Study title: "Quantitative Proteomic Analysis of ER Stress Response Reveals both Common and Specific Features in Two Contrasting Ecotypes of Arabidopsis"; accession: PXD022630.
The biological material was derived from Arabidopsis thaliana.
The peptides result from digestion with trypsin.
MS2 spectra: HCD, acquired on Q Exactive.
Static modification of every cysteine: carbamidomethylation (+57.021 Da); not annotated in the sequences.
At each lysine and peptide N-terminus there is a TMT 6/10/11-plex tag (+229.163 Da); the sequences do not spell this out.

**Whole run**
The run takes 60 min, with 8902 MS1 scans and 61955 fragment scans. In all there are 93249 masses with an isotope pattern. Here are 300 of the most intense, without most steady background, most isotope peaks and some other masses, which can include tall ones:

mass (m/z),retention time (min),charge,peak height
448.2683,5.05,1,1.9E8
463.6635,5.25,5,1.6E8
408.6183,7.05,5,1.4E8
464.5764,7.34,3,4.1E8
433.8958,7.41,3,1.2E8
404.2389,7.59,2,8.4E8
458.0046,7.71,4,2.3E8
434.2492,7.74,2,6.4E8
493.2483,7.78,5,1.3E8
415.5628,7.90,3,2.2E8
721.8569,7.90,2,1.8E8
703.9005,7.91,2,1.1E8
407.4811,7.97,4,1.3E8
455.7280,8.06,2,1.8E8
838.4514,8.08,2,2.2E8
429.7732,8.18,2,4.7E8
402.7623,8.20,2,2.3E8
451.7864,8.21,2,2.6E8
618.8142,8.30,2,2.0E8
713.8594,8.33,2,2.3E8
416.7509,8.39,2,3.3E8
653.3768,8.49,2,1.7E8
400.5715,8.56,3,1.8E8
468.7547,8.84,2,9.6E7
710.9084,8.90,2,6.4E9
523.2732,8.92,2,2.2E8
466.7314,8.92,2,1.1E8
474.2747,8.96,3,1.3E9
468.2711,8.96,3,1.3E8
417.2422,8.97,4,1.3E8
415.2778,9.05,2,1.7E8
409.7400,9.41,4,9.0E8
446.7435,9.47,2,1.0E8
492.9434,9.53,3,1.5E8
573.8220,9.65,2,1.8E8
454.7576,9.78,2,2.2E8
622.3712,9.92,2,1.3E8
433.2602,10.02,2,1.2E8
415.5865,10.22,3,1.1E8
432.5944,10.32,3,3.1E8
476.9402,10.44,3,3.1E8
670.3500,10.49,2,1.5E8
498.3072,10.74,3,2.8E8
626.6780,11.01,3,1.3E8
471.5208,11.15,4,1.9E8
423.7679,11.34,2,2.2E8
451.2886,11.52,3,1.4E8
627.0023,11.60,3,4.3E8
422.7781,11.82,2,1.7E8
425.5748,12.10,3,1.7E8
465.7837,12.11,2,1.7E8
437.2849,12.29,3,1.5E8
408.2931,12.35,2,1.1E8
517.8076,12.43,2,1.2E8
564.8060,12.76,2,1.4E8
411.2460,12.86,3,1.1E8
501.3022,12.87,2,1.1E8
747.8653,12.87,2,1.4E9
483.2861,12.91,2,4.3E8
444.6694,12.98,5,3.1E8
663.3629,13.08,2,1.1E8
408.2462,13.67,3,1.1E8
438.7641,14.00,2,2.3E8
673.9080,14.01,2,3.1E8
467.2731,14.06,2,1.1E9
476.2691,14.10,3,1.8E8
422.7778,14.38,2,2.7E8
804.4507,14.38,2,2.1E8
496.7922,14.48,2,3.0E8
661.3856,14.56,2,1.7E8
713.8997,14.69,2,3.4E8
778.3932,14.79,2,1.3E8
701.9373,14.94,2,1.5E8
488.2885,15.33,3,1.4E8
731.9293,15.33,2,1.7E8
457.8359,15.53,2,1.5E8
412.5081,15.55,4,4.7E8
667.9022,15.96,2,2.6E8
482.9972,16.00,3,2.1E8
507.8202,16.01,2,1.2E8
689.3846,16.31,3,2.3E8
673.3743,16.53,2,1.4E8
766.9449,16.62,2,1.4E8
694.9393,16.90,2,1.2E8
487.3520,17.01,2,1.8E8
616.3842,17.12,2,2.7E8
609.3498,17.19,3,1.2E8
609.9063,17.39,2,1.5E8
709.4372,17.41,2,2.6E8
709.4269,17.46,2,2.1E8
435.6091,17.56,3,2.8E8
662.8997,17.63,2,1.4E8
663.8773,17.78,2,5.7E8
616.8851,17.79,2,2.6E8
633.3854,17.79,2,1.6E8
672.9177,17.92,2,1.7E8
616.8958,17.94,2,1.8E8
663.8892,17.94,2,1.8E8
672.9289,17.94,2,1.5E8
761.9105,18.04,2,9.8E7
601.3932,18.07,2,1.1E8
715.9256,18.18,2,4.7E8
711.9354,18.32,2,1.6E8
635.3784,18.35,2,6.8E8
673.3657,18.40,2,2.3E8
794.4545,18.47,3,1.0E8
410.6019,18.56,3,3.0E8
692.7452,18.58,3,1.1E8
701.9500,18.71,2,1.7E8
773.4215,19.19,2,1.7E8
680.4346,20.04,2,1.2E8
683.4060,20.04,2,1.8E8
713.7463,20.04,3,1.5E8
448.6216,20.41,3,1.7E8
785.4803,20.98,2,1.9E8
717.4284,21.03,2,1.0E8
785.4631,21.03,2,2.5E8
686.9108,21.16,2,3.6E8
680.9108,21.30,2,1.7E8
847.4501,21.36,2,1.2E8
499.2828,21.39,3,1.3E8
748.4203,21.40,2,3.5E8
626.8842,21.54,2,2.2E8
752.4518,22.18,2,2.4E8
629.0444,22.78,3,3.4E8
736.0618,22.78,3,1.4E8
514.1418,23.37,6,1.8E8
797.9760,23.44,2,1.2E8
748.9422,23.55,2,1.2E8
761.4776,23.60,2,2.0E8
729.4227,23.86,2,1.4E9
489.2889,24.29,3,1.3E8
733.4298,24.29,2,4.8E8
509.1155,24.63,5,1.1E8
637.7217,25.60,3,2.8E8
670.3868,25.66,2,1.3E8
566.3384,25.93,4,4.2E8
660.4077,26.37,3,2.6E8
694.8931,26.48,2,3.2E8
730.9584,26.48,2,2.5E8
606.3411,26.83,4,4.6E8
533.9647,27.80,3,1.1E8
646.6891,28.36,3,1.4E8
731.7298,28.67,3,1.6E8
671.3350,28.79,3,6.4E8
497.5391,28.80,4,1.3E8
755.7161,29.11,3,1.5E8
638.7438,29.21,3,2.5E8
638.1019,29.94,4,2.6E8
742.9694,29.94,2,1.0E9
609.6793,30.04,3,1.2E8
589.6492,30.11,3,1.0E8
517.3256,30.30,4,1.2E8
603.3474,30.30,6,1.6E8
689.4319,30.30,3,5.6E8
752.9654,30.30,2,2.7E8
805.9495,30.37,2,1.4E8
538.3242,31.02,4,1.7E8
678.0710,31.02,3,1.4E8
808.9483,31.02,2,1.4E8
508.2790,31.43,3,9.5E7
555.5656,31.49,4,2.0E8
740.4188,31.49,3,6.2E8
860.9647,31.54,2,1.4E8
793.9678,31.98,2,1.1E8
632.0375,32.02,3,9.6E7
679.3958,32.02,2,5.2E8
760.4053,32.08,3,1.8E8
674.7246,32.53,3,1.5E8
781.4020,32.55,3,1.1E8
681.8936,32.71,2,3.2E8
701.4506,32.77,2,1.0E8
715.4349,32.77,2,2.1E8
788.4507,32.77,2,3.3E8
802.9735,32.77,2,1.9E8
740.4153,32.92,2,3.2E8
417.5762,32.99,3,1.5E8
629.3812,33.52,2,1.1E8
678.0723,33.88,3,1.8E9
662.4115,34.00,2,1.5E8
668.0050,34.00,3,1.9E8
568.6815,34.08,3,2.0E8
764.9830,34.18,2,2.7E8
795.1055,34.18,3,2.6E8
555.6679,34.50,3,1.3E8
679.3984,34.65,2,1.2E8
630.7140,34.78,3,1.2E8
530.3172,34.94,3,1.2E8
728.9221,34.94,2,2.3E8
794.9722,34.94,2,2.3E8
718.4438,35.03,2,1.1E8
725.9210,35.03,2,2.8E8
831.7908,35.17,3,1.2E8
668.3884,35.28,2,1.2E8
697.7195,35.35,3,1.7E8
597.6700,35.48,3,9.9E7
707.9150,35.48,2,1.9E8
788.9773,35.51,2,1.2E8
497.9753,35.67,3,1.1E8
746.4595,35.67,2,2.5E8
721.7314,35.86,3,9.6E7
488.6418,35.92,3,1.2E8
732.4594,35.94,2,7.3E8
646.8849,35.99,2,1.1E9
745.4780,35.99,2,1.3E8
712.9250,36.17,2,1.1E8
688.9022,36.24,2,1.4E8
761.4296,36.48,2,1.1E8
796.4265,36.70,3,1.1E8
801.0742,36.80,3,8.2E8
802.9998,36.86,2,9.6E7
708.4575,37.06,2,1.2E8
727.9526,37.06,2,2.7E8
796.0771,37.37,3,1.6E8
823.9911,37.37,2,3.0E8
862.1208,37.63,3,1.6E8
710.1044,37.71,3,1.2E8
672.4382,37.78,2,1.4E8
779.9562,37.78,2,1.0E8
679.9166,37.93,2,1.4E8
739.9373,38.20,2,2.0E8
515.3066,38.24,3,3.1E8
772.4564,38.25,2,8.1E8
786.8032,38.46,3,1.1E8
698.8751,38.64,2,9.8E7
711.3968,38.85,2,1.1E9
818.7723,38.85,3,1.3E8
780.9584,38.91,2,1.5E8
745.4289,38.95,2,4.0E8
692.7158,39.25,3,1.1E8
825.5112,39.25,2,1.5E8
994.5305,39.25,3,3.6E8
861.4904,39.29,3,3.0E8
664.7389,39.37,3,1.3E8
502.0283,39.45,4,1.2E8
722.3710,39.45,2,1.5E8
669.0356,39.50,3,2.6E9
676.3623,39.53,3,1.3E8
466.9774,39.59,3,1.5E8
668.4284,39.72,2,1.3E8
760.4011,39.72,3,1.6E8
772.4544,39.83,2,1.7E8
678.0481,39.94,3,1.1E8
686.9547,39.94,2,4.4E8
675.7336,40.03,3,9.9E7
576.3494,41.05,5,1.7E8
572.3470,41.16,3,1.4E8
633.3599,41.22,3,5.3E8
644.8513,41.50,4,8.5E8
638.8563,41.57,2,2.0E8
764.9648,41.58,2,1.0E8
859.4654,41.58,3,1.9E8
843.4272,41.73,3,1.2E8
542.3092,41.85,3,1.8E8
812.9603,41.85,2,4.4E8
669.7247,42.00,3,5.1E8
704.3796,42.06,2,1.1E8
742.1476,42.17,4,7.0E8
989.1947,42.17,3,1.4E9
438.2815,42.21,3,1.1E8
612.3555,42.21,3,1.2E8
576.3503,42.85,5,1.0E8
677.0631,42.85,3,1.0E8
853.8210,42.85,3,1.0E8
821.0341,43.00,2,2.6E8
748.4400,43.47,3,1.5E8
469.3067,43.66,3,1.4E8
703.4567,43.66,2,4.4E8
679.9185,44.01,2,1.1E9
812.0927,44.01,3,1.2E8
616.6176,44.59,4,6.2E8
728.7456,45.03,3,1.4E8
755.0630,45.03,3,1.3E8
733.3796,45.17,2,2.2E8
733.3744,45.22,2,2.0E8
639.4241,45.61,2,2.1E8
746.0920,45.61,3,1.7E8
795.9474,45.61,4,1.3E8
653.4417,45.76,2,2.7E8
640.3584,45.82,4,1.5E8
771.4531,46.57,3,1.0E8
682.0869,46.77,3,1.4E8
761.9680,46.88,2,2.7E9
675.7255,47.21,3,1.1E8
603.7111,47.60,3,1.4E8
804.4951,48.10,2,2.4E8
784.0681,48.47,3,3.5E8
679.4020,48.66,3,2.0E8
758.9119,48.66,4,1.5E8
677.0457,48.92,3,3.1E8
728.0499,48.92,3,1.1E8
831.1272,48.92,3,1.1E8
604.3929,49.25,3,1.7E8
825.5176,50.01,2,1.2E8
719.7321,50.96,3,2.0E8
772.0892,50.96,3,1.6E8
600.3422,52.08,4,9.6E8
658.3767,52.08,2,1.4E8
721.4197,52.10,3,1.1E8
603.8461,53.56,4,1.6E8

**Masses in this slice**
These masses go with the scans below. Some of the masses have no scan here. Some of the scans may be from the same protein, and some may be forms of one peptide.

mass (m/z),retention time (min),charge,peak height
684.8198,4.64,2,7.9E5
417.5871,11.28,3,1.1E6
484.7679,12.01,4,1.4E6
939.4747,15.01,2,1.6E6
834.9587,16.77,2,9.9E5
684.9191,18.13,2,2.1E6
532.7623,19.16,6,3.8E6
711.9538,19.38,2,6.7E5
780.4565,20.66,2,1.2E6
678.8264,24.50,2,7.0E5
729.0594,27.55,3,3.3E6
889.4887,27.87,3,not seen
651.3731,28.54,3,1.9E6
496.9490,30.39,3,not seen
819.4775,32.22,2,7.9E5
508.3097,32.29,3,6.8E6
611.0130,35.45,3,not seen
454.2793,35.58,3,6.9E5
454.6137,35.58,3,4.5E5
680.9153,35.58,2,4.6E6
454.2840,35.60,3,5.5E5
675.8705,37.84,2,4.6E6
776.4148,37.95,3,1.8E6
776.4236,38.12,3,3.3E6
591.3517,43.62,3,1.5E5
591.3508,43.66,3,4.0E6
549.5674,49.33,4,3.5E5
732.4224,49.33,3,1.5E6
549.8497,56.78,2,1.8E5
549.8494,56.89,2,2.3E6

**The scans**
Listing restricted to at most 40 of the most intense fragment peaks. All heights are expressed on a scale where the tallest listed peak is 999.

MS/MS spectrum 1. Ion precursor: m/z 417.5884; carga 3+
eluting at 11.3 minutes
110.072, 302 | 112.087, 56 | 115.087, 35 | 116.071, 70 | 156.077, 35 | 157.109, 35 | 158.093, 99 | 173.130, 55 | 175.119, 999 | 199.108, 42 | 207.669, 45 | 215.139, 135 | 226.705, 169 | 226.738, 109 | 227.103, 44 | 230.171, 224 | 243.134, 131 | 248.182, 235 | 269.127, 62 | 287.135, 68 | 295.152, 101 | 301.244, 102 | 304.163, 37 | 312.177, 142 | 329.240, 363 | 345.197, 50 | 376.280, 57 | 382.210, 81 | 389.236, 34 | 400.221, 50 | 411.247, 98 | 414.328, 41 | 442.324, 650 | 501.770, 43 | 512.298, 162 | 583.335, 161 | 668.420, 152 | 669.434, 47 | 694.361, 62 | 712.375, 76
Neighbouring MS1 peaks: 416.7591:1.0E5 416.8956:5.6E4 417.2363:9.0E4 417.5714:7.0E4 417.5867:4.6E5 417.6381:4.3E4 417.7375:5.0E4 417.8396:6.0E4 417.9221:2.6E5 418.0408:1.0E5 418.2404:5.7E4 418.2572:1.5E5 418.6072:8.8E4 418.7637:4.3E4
Matches: {"VIPEATVHR": "secure"}
Source protein: Alpha/beta-Hydrolases superfamily protein (F11F8_28, Q9SF34)
Ion assignments: 175.119 = y1 | 442.324 = b2 | 329.240 = b1 | 110.072 = imm. H | 230.171 = whole tag | 512.298 = y4 | 583.335 = y5 | 668.420 = b4 | 312.177 = y2 | 301.244 = a1 | 295.152 = y2-NH3 | 158.093 = y1-NH3 | 411.247 = y3 | 712.375 = y6 | 694.361 = y6-H2O | 112.087 = imm. R-NH3 | 669.434 = b4 13C | 227.103 = internal PE | 199.108 = internal PE-CO | 414.328 = a2 | 157.109 = y1-H2O

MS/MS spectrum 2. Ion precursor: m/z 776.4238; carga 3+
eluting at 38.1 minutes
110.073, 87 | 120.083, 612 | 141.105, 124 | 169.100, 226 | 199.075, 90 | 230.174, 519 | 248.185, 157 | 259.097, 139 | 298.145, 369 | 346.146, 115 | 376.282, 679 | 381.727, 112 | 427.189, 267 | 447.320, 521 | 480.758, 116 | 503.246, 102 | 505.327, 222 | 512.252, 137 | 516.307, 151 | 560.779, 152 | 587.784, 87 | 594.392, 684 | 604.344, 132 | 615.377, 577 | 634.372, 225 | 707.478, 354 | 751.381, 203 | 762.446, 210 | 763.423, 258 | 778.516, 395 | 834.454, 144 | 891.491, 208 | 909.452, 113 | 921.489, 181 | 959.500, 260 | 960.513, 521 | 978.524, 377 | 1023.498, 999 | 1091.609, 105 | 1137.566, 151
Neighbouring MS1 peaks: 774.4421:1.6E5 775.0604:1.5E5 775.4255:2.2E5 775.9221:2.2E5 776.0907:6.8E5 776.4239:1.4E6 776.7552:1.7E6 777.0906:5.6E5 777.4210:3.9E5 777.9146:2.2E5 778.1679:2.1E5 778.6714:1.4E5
Matches: {"TANVFESIVSESAEEEK": "secure"}
Source protein: Cytochrome P450 family protein (AXX17_At3g54980, A0A178V7Q2)
Ion assignments: 376.282 = y1 | 120.083 = imm. F | 615.377 = b4 | 960.513 = b7-H2O | 230.174 = whole tag | 978.524 = b7 | 763.423 = y4 | 634.372 = y3 | 505.327 = y2 | 762.446 = b5 | 891.491 = b6 | 921.489 = y6 | 516.307 = b3 | 1137.566 = y8 | 834.454 = y5 | 259.097 = internal EE | 1091.609 = b8

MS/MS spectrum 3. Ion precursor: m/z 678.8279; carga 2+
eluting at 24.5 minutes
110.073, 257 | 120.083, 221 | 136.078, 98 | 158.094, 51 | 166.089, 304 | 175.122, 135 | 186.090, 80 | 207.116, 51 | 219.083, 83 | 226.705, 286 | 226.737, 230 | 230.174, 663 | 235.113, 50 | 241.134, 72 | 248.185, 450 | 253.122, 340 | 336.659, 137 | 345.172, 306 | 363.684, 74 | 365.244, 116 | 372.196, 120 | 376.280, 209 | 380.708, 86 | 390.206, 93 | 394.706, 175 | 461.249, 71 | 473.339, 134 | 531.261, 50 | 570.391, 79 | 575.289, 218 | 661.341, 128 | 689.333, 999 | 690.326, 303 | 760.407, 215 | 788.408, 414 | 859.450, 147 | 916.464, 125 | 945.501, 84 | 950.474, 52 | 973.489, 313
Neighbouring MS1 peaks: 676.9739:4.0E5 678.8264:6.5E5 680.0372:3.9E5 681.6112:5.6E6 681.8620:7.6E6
Matches: {"CANNVAGGMSF": "secure"}
Source protein: hypothetical protein (AXX17_At3g08210, A0A178VQC1)
Ion assignments: 689.333 = b4 | 230.174 = whole tag | 788.408 = b5 | 253.122 = y2 | 973.489 = b8 | 166.089 = y1 | 690.326 = b4 13C | 120.083 = imm. F | 575.289 = b3 | 760.407 = a5 | 859.450 = b6 | 661.341 = a4 | 916.464 = b7 | 390.206 = b1 | 945.501 = a8 | 219.083 = internal MS | 186.090 = internal AN | 461.249 = b2 | 158.094 = internal AN-CO | 235.113 = y2-H2O

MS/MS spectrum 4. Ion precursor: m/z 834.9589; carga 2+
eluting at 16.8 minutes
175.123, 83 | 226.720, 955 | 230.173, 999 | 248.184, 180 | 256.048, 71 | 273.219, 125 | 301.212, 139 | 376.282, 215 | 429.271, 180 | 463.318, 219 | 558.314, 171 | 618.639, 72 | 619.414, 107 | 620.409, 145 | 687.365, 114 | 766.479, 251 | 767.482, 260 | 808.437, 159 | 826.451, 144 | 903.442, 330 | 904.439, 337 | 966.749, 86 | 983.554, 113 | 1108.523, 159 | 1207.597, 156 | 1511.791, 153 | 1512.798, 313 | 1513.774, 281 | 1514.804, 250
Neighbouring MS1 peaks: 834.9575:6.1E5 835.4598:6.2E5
Matches: {"AQEETDFGVSK": "secure"}
Source protein: Nuclear pore complex protein GP210 (GB210, F4KHD8)
Ion assignments: 230.173 = whole tag | 904.439 = b6 13C | 903.442 = b6 | 766.479 = y5 | 463.318 = y2 | 376.282 = y1 | 429.271 = b2 | 558.314 = b3 | 826.451 = precursor-NH3^2 | 301.212 = b1 | 273.219 = a1 | 687.365 = b4 | 619.414 = y4

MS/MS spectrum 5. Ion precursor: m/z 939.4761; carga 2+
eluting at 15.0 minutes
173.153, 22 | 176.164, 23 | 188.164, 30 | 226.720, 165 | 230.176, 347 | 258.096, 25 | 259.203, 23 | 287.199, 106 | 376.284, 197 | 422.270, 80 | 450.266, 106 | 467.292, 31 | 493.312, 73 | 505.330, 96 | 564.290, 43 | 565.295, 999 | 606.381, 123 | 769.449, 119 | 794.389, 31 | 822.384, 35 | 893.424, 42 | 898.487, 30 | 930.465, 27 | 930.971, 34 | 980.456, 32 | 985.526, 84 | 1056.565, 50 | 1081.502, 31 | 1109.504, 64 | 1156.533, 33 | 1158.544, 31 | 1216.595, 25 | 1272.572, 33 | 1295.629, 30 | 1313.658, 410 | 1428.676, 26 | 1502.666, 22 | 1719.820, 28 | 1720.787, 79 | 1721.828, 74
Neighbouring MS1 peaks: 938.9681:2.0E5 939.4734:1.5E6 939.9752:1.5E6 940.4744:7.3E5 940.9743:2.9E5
Matches: {"GYDPCASEYTEK": "secure"}
Source protein: Serine carboxypeptidase-like 34 (SCPL34, Q0WPR4)
Ion assignments: 565.295 = b3 | 1313.658 = y9 | 230.176 = whole tag | 376.284 = y1 | 606.381 = y3 | 769.449 = y4 | 450.266 = b2 | 287.199 = b1 | 505.330 = y2 | 985.526 = y6 | 422.270 = a2 | 1109.504 = b8 | 1056.565 = y7 | 893.424 = b6 | 822.384 = b5 | 930.971 = precursor-NH3^2 | 1272.572 = b9 | 980.456 = b7 | 794.389 = a5 | 1081.502 = a8 | 898.487 = y5 | 930.465 = precursor-H2O^2 | 1428.676 = y10 | 1216.595 = y8 | 258.096 = internal PC | 259.203 = a1 | 1502.666 = b11

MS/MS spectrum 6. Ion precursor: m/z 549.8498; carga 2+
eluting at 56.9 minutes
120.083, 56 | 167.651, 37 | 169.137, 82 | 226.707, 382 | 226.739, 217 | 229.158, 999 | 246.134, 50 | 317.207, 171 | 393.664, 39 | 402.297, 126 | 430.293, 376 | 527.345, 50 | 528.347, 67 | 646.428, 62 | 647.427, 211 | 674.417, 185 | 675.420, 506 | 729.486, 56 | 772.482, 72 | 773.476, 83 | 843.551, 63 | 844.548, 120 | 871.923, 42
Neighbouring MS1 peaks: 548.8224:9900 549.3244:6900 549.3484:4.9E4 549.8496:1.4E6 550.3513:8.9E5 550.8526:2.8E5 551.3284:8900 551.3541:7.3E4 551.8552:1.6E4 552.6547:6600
Matches: {"SLPFPVPL": "secure"}
Source protein: T10O22.24 (Q9LM23)
Ion assignments: 229.158 = y2 | 430.293 = b2 | 674.417 = b4 | 317.207 = b1 | 402.297 = a2 | 646.428 = a4 | 120.083 = imm. F | 527.345 = b3

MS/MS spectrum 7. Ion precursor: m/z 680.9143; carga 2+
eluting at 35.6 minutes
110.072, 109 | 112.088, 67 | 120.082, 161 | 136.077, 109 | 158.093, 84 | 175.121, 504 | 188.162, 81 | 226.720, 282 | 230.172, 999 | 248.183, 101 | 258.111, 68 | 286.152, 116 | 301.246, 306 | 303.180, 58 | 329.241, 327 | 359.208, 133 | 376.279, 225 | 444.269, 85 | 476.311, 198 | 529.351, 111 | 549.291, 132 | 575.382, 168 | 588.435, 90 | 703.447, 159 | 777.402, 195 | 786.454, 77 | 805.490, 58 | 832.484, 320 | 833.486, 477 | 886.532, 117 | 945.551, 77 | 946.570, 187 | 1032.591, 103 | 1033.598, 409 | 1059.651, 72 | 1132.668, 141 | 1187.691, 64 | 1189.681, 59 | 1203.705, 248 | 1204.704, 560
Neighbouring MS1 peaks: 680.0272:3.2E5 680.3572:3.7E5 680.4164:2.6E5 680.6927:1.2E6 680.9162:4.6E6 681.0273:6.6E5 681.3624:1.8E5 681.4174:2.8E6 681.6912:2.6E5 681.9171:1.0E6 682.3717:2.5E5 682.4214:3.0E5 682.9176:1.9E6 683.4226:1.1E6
Matches: {"VFVQEILQR": "secure"}
Source protein: Nuclear cap-binding protein subunit 1 (ABH1, Q9SIU2)
Ion assignments: 230.172 = whole tag | 175.121 = y1 | 329.241 = b1 | 832.484 = b5 | 301.246 = a1 | 476.311 = b2 | 575.382 = b3 | 120.082 = imm. F | 703.447 = b4 | 286.152 = y2-NH3 | 529.351 = y4 | 1032.591 = y8 | 158.093 = y1-NH3 | 786.454 = y6 | 112.088 = imm. R-NH3 | 303.180 = y2

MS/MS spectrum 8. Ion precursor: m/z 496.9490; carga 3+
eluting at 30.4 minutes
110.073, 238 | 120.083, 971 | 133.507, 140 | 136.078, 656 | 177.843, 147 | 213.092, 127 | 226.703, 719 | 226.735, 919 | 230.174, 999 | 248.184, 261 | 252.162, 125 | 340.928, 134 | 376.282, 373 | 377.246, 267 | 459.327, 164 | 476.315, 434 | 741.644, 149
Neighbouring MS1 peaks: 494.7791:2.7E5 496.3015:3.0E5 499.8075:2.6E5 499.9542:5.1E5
Matches: unknown

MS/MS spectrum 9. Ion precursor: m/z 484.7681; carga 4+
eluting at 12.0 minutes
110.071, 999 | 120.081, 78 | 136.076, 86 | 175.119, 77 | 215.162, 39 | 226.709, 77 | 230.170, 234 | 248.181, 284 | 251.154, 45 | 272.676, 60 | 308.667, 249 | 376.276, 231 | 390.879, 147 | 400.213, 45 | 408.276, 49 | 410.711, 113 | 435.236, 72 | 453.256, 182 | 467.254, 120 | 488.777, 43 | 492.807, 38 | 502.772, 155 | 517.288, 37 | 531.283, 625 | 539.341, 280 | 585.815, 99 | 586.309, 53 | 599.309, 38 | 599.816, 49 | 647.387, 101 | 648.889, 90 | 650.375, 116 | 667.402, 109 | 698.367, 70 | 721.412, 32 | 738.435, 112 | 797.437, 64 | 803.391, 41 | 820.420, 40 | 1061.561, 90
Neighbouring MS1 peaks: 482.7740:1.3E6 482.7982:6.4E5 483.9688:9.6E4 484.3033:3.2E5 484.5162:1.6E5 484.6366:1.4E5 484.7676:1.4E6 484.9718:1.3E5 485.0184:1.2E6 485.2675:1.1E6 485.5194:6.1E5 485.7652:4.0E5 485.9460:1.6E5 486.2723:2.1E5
Matches: {"RDDFGIAGHAQYK": "probable"}
Source protein: Nuclear pore complex protein GP210 (GB210, F4KHD8)
Ion assignments: 110.071 = imm. H | 531.283 = b8^2 | 539.341 = y2 | 308.667 = b3^2 | 230.170 = whole tag | 376.276 = y1 | 502.772 = b7^2 | 467.254 = b6^2 | 650.375 = y3-NH3 | 410.711 = b5^2 | 738.435 = y4 | 667.402 = y3 | 1061.561 = b8 | 136.076 = imm. Y | 120.081 = imm. F | 599.816 = b9^2 | 400.213 = b9^3 | 251.154 = b2^2 | 803.391 = b5-NH3 | 820.420 = b5 | 599.309 = b3-NH3 | 721.412 = y4-NH3

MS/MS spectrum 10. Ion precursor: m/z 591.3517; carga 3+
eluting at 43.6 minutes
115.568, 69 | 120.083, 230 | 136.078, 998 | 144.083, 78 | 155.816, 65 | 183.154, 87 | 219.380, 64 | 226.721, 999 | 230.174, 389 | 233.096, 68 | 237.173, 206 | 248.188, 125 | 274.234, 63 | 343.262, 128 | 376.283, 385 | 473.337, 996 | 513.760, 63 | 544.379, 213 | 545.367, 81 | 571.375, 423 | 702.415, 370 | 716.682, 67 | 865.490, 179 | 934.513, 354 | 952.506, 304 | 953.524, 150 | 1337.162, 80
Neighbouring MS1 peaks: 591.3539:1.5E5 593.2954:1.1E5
Matches: {"ILDMYSLYAPK": "secure"}
Source protein: Serine carboxypeptidase-like 34 (SCPL34, Q0WPR4)
Ion assignments: 136.078 = imm. Y | 473.337 = y2 | 571.375 = b3 | 230.174 = whole tag | 376.283 = y1 | 702.415 = b4 | 934.513 = b6-H2O | 952.506 = b6 | 544.379 = y3 | 237.173 = y2^2 | 865.490 = b5 | 953.524 = b6 13C | 343.262 = b1

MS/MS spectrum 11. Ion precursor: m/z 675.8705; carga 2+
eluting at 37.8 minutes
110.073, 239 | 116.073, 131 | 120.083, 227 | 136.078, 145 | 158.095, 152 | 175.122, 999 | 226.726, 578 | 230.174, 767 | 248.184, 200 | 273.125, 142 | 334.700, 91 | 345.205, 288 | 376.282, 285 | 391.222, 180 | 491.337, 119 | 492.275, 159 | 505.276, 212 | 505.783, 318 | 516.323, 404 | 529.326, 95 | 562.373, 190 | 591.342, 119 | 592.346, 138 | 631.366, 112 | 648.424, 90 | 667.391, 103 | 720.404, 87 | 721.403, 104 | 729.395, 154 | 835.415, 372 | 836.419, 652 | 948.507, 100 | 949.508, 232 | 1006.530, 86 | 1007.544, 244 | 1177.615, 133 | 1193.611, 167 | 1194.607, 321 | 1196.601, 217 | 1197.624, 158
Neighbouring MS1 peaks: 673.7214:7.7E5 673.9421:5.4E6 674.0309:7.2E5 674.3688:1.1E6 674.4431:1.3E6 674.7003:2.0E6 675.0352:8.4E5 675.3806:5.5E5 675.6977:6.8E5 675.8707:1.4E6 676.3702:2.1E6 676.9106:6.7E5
Matches: {"DFVEDLLDR": "secure"}
Source protein: Nuclear cap-binding protein subunit 1 (ABH1, Q9SIU2)
Ion assignments: 175.122 = y1 | 230.174 = whole tag | 516.323 = y4 | 835.415 = b5 | 345.205 = b1 | 120.083 = imm. F | 492.275 = b2 | 158.095 = y1-NH3 | 273.125 = y2-NH3 | 591.342 = b3 | 631.366 = y5 | 948.507 = b6 | 720.404 = b4 | 1006.530 = y8

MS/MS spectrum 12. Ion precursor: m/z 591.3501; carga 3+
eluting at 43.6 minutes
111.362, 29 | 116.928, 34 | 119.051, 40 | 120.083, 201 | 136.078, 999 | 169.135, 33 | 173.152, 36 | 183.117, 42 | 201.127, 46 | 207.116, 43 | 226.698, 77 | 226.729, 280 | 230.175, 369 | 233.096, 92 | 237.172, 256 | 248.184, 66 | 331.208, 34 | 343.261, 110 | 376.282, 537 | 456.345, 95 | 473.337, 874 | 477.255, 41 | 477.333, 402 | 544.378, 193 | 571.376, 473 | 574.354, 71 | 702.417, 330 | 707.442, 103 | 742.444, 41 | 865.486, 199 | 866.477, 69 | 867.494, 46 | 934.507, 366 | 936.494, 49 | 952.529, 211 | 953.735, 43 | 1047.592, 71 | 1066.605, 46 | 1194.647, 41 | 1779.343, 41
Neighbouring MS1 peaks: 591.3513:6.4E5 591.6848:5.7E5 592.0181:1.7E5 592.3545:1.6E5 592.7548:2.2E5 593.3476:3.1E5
Same precursor as scan 10 and at about the same time. Recurring here: scan 10's b1, b3, b4, b5, y1, y2, y2^2 and y3.
Matches: {"ILDMYSLYAPK": "secure"}
Source protein: Serine carboxypeptidase-like 34 (SCPL34, Q0WPR4)
Ion assignments: 136.078 = imm. Y | 473.337 = y2 | 376.282 = y1 | 571.376 = b3 | 230.175 = whole tag | 934.507 = b6-H2O | 702.417 = b4 | 237.172 = y2^2 | 952.529 = b6 | 865.486 = b5 | 544.378 = y3 | 343.261 = b1 | 707.442 = y4 | 456.345 = b2 | 1047.592 = b7-H2O | 866.477 = b5 13C | 201.127 = internal SL | 867.494 = b5 13C2 | 183.117 = internal SL-H2O

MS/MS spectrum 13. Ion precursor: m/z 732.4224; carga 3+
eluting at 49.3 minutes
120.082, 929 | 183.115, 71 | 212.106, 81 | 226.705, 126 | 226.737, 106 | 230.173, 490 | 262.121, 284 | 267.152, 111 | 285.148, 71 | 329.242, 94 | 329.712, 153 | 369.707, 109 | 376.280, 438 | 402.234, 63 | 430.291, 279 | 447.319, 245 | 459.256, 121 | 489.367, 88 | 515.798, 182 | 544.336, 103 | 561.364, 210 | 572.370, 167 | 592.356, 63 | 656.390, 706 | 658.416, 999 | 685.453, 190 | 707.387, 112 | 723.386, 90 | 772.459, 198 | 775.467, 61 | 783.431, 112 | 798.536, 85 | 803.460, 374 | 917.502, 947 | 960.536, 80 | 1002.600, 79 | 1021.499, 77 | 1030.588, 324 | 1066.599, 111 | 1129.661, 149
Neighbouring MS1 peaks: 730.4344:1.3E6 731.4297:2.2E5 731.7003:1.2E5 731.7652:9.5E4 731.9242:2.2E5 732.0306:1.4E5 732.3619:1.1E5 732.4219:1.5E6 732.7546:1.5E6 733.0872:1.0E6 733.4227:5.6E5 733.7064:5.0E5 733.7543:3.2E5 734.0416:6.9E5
Matches: {"VTPEFNLVFFNPNAK": "secure"}
Source protein: Nuclear pore complex protein GP210 (GB210, F4KHD8)
Ion assignments: 658.416 = y4 | 917.502 = b6 | 120.082 = imm. F | 656.390 = b4 | 230.173 = whole tag | 376.280 = y1 | 803.460 = b5 | 1030.588 = b7 | 262.121 = internal FN | 430.291 = b2 | 447.319 = y2 | 561.364 = y3 | 772.459 = y5 | 329.712 = y4^2 | 1129.661 = b8 | 1066.599 = y7 | 544.336 = y3-NH3 | 329.242 = b1 | 212.106 = internal NP | 1002.600 = a7 | 775.467 = a5

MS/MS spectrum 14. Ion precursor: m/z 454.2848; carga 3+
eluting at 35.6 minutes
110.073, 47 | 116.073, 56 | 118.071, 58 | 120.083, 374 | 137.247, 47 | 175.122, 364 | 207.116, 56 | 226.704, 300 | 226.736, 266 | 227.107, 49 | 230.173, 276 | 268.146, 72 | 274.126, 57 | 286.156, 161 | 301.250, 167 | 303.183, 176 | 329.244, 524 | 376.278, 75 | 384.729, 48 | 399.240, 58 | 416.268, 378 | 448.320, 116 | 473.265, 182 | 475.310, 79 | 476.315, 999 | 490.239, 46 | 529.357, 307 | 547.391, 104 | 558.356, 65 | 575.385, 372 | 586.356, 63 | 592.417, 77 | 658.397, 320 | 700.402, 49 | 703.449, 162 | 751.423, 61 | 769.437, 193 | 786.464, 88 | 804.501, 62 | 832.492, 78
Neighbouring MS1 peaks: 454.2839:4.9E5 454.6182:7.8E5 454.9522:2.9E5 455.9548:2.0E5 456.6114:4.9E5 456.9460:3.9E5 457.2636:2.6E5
Same neutral mass as scan 7, in a different charge state and at about the same time. Recurring here: scan 7's b2, b3, b4, b5, y1, y2, y4 and y6.
Matches: {"VFVQEILQR": "secure"}
Source protein: Nuclear cap-binding protein subunit 1 (ABH1, Q9SIU2)
Ion assignments: 476.315 = b2 | 329.244 = b1 | 416.268 = y3 | 120.083 = imm. F | 575.385 = b3 | 175.122 = y1 | 658.397 = y5 | 529.357 = y4 | 230.173 = whole tag | 769.437 = y6-NH3 | 303.183 = y2 | 301.250 = a1 | 703.449 = b4 | 286.156 = y2-NH3 | 448.320 = a2 | 547.391 = a3 | 786.464 = y6 | 832.492 = b5 | 804.501 = a5 | 399.240 = y3-NH3 | 384.729 = y6-H2O^2

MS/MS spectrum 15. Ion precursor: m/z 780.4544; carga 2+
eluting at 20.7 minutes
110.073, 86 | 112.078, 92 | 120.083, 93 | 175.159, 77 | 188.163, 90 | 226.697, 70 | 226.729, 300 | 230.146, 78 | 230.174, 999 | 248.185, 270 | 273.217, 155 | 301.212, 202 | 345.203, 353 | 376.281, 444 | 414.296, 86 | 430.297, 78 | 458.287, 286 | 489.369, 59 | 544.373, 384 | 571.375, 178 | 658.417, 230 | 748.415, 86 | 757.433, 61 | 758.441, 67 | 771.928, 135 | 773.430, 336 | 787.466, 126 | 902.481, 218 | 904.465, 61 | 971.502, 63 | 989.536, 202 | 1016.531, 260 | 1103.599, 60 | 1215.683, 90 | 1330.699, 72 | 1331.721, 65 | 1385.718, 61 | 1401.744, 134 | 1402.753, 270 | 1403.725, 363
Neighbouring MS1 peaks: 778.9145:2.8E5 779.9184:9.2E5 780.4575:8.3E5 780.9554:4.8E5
Matches: {"DLLSDENPAK": "secure"}
Source protein: 1-aminocyclopropane-1-carboxylate oxidase homolog 10 (At5g43450, Q9LSW6)
Ion assignments: 230.174 = whole tag | 376.281 = y1 | 544.373 = y3 | 345.203 = b1 | 773.430 = b5 | 458.287 = b2 | 1016.531 = b7 | 658.417 = b4 | 902.481 = b6 | 989.536 = y7 | 571.375 = b3 | 771.928 = precursor-NH3^2 | 787.466 = y5 | 1215.683 = y9 | 430.297 = a2 | 971.502 = y7-H2O

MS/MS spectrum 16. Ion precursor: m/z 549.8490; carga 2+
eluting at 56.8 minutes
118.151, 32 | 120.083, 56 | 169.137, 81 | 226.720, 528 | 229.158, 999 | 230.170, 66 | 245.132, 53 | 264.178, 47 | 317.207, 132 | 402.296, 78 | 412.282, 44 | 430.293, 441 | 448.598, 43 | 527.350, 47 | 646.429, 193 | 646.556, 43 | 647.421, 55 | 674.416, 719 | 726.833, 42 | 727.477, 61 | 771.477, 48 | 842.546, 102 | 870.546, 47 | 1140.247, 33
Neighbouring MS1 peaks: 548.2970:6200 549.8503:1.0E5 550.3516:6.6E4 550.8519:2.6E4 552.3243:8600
The same precursor as scan 6 and at about the same time. Recurring here: that scan's b1, b2, b3, b4 and y2.
Matches: {"SLPFPVPL": "secure"}
Source protein: T10O22.24 (Q9LM23)
Ion assignments: 229.158 = y2 | 674.416 = b4 | 430.293 = b2 | 646.429 = a4 | 317.207 = b1 | 842.546 = a6 | 402.296 = a2 | 230.170 = whole tag | 120.083 = imm. F | 647.421 = a4 13C | 245.132 = internal PF | 771.477 = b5 | 527.350 = b3 | 870.546 = b6 | 412.282 = b2-H2O

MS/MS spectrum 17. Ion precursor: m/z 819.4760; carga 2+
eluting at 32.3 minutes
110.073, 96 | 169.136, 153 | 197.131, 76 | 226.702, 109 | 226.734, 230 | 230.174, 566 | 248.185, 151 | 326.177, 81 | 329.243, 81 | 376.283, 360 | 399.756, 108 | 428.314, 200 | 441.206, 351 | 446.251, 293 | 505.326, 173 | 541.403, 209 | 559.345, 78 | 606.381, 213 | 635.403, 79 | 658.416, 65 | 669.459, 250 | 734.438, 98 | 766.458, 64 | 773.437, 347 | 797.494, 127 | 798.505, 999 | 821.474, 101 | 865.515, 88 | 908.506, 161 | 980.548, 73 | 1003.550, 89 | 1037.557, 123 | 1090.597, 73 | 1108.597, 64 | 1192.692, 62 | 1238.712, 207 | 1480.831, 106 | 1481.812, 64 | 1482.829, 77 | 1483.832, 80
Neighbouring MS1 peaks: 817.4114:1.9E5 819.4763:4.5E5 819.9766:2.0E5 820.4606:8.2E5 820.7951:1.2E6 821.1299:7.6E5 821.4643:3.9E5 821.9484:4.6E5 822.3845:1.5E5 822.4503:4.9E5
Matches: {"TDIVDVMSATK": "secure"}
Source protein: T10O22.24 (Q9LM23)
Ion assignments: 230.174 = whole tag | 376.283 = y1 | 773.437 = b5 | 446.251 = b2 | 1003.550 = b7 | 865.515 = y6 | 635.403 = y4 | 559.345 = b3 | 980.548 = y7 | 1090.597 = b8 | 658.416 = b4 | 766.458 = y5 | 1192.692 = y9
Likely interfering peptide: VVIQEPVEDLAESSQTEK [z=3] - 428.314 = b2 | 505.326 = y2 | 541.403 = b3 | 606.381 = y3 | 669.459 = b4 | 734.438 = y4 | 798.505 = b5 | 821.474 = y5 | 908.506 = y6 | 1037.557 = y7 | 1108.597 = y8 | 1238.712 = b9

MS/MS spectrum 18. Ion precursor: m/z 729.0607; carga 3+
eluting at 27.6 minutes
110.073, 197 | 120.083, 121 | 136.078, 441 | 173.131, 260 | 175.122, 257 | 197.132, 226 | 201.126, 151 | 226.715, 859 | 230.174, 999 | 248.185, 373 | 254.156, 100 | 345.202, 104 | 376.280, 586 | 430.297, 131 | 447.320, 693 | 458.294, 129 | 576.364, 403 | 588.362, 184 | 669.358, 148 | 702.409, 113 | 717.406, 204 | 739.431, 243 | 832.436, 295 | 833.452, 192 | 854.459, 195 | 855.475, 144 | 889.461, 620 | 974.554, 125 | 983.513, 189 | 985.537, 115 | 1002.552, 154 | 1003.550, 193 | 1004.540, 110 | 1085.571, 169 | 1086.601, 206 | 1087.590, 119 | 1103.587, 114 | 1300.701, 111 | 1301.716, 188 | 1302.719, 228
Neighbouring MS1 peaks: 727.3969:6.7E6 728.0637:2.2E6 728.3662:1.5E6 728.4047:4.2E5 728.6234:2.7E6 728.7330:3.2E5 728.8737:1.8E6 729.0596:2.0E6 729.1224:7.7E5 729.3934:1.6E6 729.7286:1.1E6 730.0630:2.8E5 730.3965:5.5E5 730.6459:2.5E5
Matches: {"LSGTEDGLTVEDYEAK": "secure"}
Source protein: T10O22.24 (Q9LM23)
Ion assignments: 230.174 = whole tag | 447.320 = y2 | 889.461 = b7 | 376.280 = y1 | 136.078 = imm. Y | 576.364 = y3 | 832.436 = b6 | 173.131 = internal TV-CO | 739.431 = y4 | 717.406 = b5 | 854.459 = y5 | 1003.550 = b8 13C | 833.452 = b6 13C | 983.513 = y6 | 588.362 = b4 | 1085.571 = b9-H2O | 1002.552 = b8 | 201.126 = internal TV | 855.475 = y5 13C | 430.297 = b2 | 974.554 = a8 | 1103.587 = b9 | 1004.540 = b8 13C2

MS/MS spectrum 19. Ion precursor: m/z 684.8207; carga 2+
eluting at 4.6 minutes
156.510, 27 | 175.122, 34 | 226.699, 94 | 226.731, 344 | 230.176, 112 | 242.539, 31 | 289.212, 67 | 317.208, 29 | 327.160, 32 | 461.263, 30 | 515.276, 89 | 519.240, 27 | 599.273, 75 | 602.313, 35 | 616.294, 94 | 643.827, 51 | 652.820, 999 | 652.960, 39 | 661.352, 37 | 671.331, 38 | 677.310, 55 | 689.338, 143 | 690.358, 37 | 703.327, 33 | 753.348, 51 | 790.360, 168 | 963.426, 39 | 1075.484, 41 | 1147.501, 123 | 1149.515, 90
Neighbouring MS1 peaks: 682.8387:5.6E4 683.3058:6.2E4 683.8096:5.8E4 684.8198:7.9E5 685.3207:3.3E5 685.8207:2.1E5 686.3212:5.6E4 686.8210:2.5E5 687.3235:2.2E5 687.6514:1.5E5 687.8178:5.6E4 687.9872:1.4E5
Matches: {"SM[+15.9949]DSSPPCSR": "secure"}
Source protein: Nuclear pore complex protein GP210 (GB210, F4KHD8)
Ion assignments: 652.820 = precursor-CH4SO^2 | 790.360 = y7 | 689.338 = b5-CH4SO | 230.176 = whole tag | 616.294 = y5 | 515.276 = b3-CH4SO | 599.273 = y5-NH3 | 289.212 = a1 | 602.313 = b4-CH4SO | 175.122 = y1 | 703.327 = y6 | 317.208 = b1 | 519.240 = y4

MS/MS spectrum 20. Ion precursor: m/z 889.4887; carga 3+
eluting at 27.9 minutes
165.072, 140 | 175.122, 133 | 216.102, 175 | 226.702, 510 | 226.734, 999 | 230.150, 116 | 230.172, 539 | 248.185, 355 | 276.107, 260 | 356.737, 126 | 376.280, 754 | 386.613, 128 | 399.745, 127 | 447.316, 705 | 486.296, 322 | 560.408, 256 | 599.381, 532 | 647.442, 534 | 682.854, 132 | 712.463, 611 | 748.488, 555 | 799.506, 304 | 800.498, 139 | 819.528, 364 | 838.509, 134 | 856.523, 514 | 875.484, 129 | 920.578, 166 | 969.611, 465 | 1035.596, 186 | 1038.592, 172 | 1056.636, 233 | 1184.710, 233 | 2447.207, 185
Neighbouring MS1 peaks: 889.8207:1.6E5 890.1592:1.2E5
Matches: {"QQLISGISQM[+15.9949]QGDDTATSLAK": "secure"}
Source protein: T10O22.24 (Q9LM23)
Ion assignments: 376.280 = y1 | 447.316 = y2 | 712.463 = b4 | 748.488 = y5 | 230.172 = whole tag | 647.442 = y4 | 599.381 = b3 | 856.523 = b6 | 969.611 = b7 | 819.528 = y6 | 486.296 = b2 | 799.506 = b5 | 276.107 = internal QM[+15.9949] | 560.408 = y3 | 1056.636 = b8 | 1184.710 = b9 | 1035.596 = y8 | 216.102 = internal SQ | 920.578 = y7 | 800.498 = b5 13C | 838.509 = b6-H2O

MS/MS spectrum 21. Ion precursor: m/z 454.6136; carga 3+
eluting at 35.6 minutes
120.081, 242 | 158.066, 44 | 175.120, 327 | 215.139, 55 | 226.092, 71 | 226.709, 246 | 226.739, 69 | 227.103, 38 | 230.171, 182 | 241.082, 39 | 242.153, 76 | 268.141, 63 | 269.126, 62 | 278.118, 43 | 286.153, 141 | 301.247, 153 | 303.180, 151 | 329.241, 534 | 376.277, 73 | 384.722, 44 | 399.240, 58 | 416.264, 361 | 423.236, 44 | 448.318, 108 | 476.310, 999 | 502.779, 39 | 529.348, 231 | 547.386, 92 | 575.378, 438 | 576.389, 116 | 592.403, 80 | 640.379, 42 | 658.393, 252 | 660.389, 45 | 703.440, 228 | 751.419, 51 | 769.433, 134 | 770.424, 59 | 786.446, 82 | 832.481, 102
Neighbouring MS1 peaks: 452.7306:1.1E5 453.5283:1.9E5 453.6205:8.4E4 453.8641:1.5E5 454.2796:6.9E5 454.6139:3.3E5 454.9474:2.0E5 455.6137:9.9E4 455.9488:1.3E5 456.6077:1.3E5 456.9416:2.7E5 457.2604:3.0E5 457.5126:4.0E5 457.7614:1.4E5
Matches: {"VFVQEILQR as its M+1 isotope": "probable"}
Source protein: Nuclear cap-binding protein subunit 1 (ABH1, Q9SIU2)
Ion assignments: 476.310 = b2 | 329.241 = b1 | 575.378 = b3 | 416.264 = y3 | 175.120 = y1 | 658.393 = y5 | 120.081 = imm. F | 529.348 = y4 | 703.440 = b4 | 230.171 = whole tag | 301.247 = a1 | 303.180 = y2 | 286.153 = y2-NH3 | 576.389 = b3 13C | 448.318 = a2 | 832.481 = b5 | 547.386 = a3 | 786.446 = y6 | 242.153 = internal LQ | 399.240 = y3-NH3 | 384.722 = y6-H2O^2 | 640.379 = y5-H2O

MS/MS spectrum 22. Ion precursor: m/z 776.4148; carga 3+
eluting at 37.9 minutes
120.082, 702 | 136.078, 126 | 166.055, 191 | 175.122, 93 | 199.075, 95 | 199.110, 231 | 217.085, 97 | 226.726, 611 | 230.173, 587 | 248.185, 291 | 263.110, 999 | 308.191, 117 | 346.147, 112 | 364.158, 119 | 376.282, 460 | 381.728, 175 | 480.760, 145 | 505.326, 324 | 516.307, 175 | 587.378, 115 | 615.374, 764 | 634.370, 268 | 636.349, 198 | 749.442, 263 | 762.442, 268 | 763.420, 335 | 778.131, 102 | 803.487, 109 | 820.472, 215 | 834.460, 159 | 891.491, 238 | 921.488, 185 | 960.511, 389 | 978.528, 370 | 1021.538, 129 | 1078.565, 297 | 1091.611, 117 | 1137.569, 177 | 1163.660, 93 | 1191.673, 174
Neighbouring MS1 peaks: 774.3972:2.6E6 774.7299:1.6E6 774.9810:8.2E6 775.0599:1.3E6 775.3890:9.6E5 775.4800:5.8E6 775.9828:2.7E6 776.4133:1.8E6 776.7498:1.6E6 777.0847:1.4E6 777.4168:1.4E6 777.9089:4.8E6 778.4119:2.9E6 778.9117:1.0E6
The same precursor as scan 2 and at about the same time. Shared peaks include scan 2's b8, y1, y2, y3, y4, y5, y6 and y8.
Matches: {"TANVFESIVSESAEEEK": "secure"}
Source protein: Cytochrome P450 family protein (AXX17_At3g54980, A0A178V7Q2)
Ion assignments: 615.374 = b4 | 120.082 = imm. F | 230.173 = whole tag | 376.282 = y1 | 960.511 = b7-H2O | 978.528 = b7 | 763.420 = y4 | 505.326 = y2 | 762.442 = b5 | 634.370 = y3 | 891.491 = b6 | 921.488 = y6 | 1137.569 = y8 | 516.307 = b3 | 834.460 = y5 | 364.158 = internal FES | 1091.611 = b8 | 587.378 = a4 | 346.147 = internal FES-H2O | 217.085 = internal ES | 199.075 = internal ES-H2O

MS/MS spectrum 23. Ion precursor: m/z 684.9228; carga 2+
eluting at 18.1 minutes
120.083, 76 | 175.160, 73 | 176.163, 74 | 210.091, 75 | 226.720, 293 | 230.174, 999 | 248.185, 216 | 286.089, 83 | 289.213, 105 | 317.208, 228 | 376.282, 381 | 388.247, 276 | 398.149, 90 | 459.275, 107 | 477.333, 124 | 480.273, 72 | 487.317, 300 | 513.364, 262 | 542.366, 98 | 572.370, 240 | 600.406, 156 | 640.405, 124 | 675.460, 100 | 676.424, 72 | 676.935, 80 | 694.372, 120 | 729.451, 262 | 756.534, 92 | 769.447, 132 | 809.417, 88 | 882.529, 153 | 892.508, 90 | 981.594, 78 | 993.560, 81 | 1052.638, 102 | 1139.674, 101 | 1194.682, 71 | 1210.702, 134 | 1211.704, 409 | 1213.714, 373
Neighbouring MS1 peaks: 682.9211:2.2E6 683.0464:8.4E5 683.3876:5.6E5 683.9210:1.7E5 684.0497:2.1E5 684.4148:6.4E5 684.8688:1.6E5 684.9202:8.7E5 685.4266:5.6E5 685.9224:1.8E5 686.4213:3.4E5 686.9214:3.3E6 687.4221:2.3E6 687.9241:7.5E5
Matches: {"SAVIEYTK": "secure"}
Source protein: 1-aminocyclopropane-1-carboxylate oxidase homolog 10 (At5g43450, Q9LSW6)
Ion assignments: 230.174 = whole tag | 376.282 = y1 | 487.317 = b3 | 388.247 = b2 | 729.451 = b5 | 317.208 = b1 | 600.406 = b4 | 882.529 = y5 | 769.447 = y4 | 477.333 = y2 | 640.405 = y3 | 289.213 = a1 | 1052.638 = y7 | 892.508 = b6 | 993.560 = b7 | 981.594 = y6

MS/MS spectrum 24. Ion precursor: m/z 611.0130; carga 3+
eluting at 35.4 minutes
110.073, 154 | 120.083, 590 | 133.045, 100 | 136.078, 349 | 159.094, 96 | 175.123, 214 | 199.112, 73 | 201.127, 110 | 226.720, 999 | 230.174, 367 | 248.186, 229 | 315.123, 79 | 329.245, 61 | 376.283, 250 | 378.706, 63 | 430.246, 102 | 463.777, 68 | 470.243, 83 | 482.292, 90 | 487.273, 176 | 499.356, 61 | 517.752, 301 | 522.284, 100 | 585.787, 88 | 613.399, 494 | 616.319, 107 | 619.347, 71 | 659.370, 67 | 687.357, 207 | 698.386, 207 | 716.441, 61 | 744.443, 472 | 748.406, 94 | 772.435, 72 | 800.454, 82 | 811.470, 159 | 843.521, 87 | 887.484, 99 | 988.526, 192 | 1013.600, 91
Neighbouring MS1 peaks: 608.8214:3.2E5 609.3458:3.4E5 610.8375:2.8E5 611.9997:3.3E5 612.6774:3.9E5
Matches: {"VLGNMVTSLAEGPSAR": "secure"}
Source protein: hypothetical protein (AXX17_At5g12410, A0A178UJH3)
Ion assignments: 613.399 = b4 | 744.443 = b5 | 230.174 = whole tag | 175.123 = y1 | 687.357 = y7 | 988.526 = y10 | 487.273 = y5 | 616.319 = y6 | 430.246 = y4 | 887.484 = y9 | 843.521 = b6 | 470.243 = y5-NH3 | 329.245 = b1 | 716.441 = a5 | 499.356 = b3

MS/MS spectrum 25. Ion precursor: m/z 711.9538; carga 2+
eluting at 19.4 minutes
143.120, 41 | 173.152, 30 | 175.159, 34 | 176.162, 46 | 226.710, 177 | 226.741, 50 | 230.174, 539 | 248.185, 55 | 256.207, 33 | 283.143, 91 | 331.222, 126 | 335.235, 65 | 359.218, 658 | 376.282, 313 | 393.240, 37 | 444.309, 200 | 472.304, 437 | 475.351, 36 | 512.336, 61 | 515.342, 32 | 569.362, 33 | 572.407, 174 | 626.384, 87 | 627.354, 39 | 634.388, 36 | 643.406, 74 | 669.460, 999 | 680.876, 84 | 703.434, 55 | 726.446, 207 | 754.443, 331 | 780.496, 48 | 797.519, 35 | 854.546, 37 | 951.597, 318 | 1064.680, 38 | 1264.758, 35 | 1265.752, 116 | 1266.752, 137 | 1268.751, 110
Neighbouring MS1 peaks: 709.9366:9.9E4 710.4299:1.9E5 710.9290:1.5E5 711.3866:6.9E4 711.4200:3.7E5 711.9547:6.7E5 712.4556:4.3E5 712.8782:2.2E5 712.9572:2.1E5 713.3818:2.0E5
Matches: {"ELPGQPPVK": "secure"}
Source protein: Serine carboxypeptidase-like 34 (SCPL34, Q0WPR4)
Ion assignments: 669.460 = y4 | 359.218 = b1 | 230.174 = whole tag | 472.304 = b2 | 754.443 = b5 | 951.597 = y7 | 376.282 = y1 | 726.446 = a5 | 444.309 = a2 | 572.407 = y3 | 331.222 = a1 | 283.143 = internal PGQ | 626.384 = b4 | 335.235 = y4^2 | 703.434 = precursor-NH3^2 | 780.496 = y5-NH3 | 1064.680 = y8 | 854.546 = y6 | 475.351 = y2 | 797.519 = y5 | 569.362 = b3

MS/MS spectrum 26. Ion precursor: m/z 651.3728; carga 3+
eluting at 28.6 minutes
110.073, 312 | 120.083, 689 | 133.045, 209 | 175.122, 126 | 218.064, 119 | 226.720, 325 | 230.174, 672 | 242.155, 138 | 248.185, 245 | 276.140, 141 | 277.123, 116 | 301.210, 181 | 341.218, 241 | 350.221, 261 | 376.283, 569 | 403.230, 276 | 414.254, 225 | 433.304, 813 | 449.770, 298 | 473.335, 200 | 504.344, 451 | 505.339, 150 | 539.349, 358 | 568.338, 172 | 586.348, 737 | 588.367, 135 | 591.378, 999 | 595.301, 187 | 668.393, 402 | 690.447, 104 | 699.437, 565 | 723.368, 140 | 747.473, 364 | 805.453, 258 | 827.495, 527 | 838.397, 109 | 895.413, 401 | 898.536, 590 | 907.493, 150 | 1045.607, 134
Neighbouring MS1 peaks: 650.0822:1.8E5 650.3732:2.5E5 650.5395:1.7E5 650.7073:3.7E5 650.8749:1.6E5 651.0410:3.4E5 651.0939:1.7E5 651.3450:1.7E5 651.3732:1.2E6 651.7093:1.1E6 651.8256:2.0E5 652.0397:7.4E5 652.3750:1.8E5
Matches: {"APSTLQAFCGVSAGK": "secure"}
Source protein: 2-oxoglutarate-dependent dioxygenase AOP3 (AOP3, Q945B4)
Ion assignments: 591.378 = y4 | 433.304 = y2 | 586.348 = b4 | 120.083 = imm. F | 230.174 = whole tag | 898.536 = b7 | 376.283 = y1 | 699.437 = b5 | 827.495 = b6 | 504.344 = y3 | 747.473 = y6 | 133.045 = imm. C(cam) | 301.210 = b1 | 568.338 = b4-H2O | 505.339 = y3 13C | 242.155 = internal LQ | 1045.607 = b8 | 218.064 = internal CG | 690.447 = y5

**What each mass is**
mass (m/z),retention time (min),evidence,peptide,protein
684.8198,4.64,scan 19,SM[+15.9949]DSSPPCSR,GB210
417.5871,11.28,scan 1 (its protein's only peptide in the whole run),VIPEATVHR,Alpha/beta-Hydrolases superfamily protein (Q9SF34) (rests on one peptide)
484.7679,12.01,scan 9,RDDFGIAGHAQYK,GB210
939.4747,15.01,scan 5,GYDPCASEYTEK,SCPL34
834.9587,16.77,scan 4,AQEETDFGVSK,GB210
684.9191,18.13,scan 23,SAVIEYTK,At5g43450
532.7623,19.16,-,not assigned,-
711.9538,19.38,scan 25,ELPGQPPVK,SCPL34
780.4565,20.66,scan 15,DLLSDENPAK,At5g43450
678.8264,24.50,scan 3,CANNVAGGMSF,hypothetical protein (A0A178VQC1)
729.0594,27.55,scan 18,LSGTEDGLTVEDYEAK,T10O22.24 (Q9LM23)
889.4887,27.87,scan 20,QQLISGISQM[+15.9949]QGDDTATSLAK,T10O22.24 (Q9LM23)
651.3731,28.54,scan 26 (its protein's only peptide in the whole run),APSTLQAFCGVSAGK,AOP3 (rests on one peptide)
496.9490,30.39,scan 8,not assigned,-
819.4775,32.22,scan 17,TDIVDVMSATK,T10O22.24 (Q9LM23)
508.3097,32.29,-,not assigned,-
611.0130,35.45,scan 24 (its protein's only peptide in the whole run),VLGNMVTSLAEGPSAR,hypothetical protein (A0A178UJH3) (rests on one peptide)
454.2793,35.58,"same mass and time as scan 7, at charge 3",VFVQEILQR,ABH1
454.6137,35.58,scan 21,VFVQEILQR as its M+1 isotope,ABH1
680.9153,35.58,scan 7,VFVQEILQR,ABH1
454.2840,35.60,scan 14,VFVQEILQR,ABH1
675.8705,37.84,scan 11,DFVEDLLDR,ABH1
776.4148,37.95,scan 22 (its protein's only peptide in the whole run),TANVFESIVSESAEEEK,Cytochrome P450 family protein (A0A178V7Q2) (rests on one peptide)
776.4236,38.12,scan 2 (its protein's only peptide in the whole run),TANVFESIVSESAEEEK,Cytochrome P450 family protein (A0A178V7Q2) (rests on one peptide)
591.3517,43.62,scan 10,ILDMYSLYAPK,SCPL34
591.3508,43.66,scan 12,ILDMYSLYAPK,SCPL34
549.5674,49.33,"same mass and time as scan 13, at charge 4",VTPEFNLVFFNPNAK,GB210
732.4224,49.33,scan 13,VTPEFNLVFFNPNAK,GB210
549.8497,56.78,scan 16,SLPFPVPL,T10O22.24 (Q9LM23)
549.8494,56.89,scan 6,SLPFPVPL,T10O22.24 (Q9LM23)

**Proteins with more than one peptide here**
- Scans 4, 9, 13 and 19: 4 peptides of Nuclear pore complex protein GP210 (GB210, F4KHD8). These scans cover residues 622-631, 696-706, 951-965 and 1772-1784 of its 1923 residues.
- Scans 5, 10, 12 and 25: 3 peptides of Serine carboxypeptidase-like 34 (SCPL34, Q0WPR4). These scans cover residues 54-62, 293-303 and 347-358 of its 499 residues.
- Scans 6, 16, 17, 18 and 20: 4 peptides of T10O22.24 (Q9LM23). These scans cover residues 277-284, 290-310, 1342-1357 and 1456-1466 of its 1486 residues.
- Scans 7, 11, 14 and 21: 2 peptides of Nuclear cap-binding protein subunit 1 (ABH1, Q9SIU2). These scans cover residues 215-223 and 444-452 of its 848 residues.
- Scans 15 and 23: 2 peptides of 1-aminocyclopropane-1-carboxylate oxidase homolog 10 (At5g43450, Q9LSW6). These scans cover residues 173-180 and 324-333 of its 362 residues.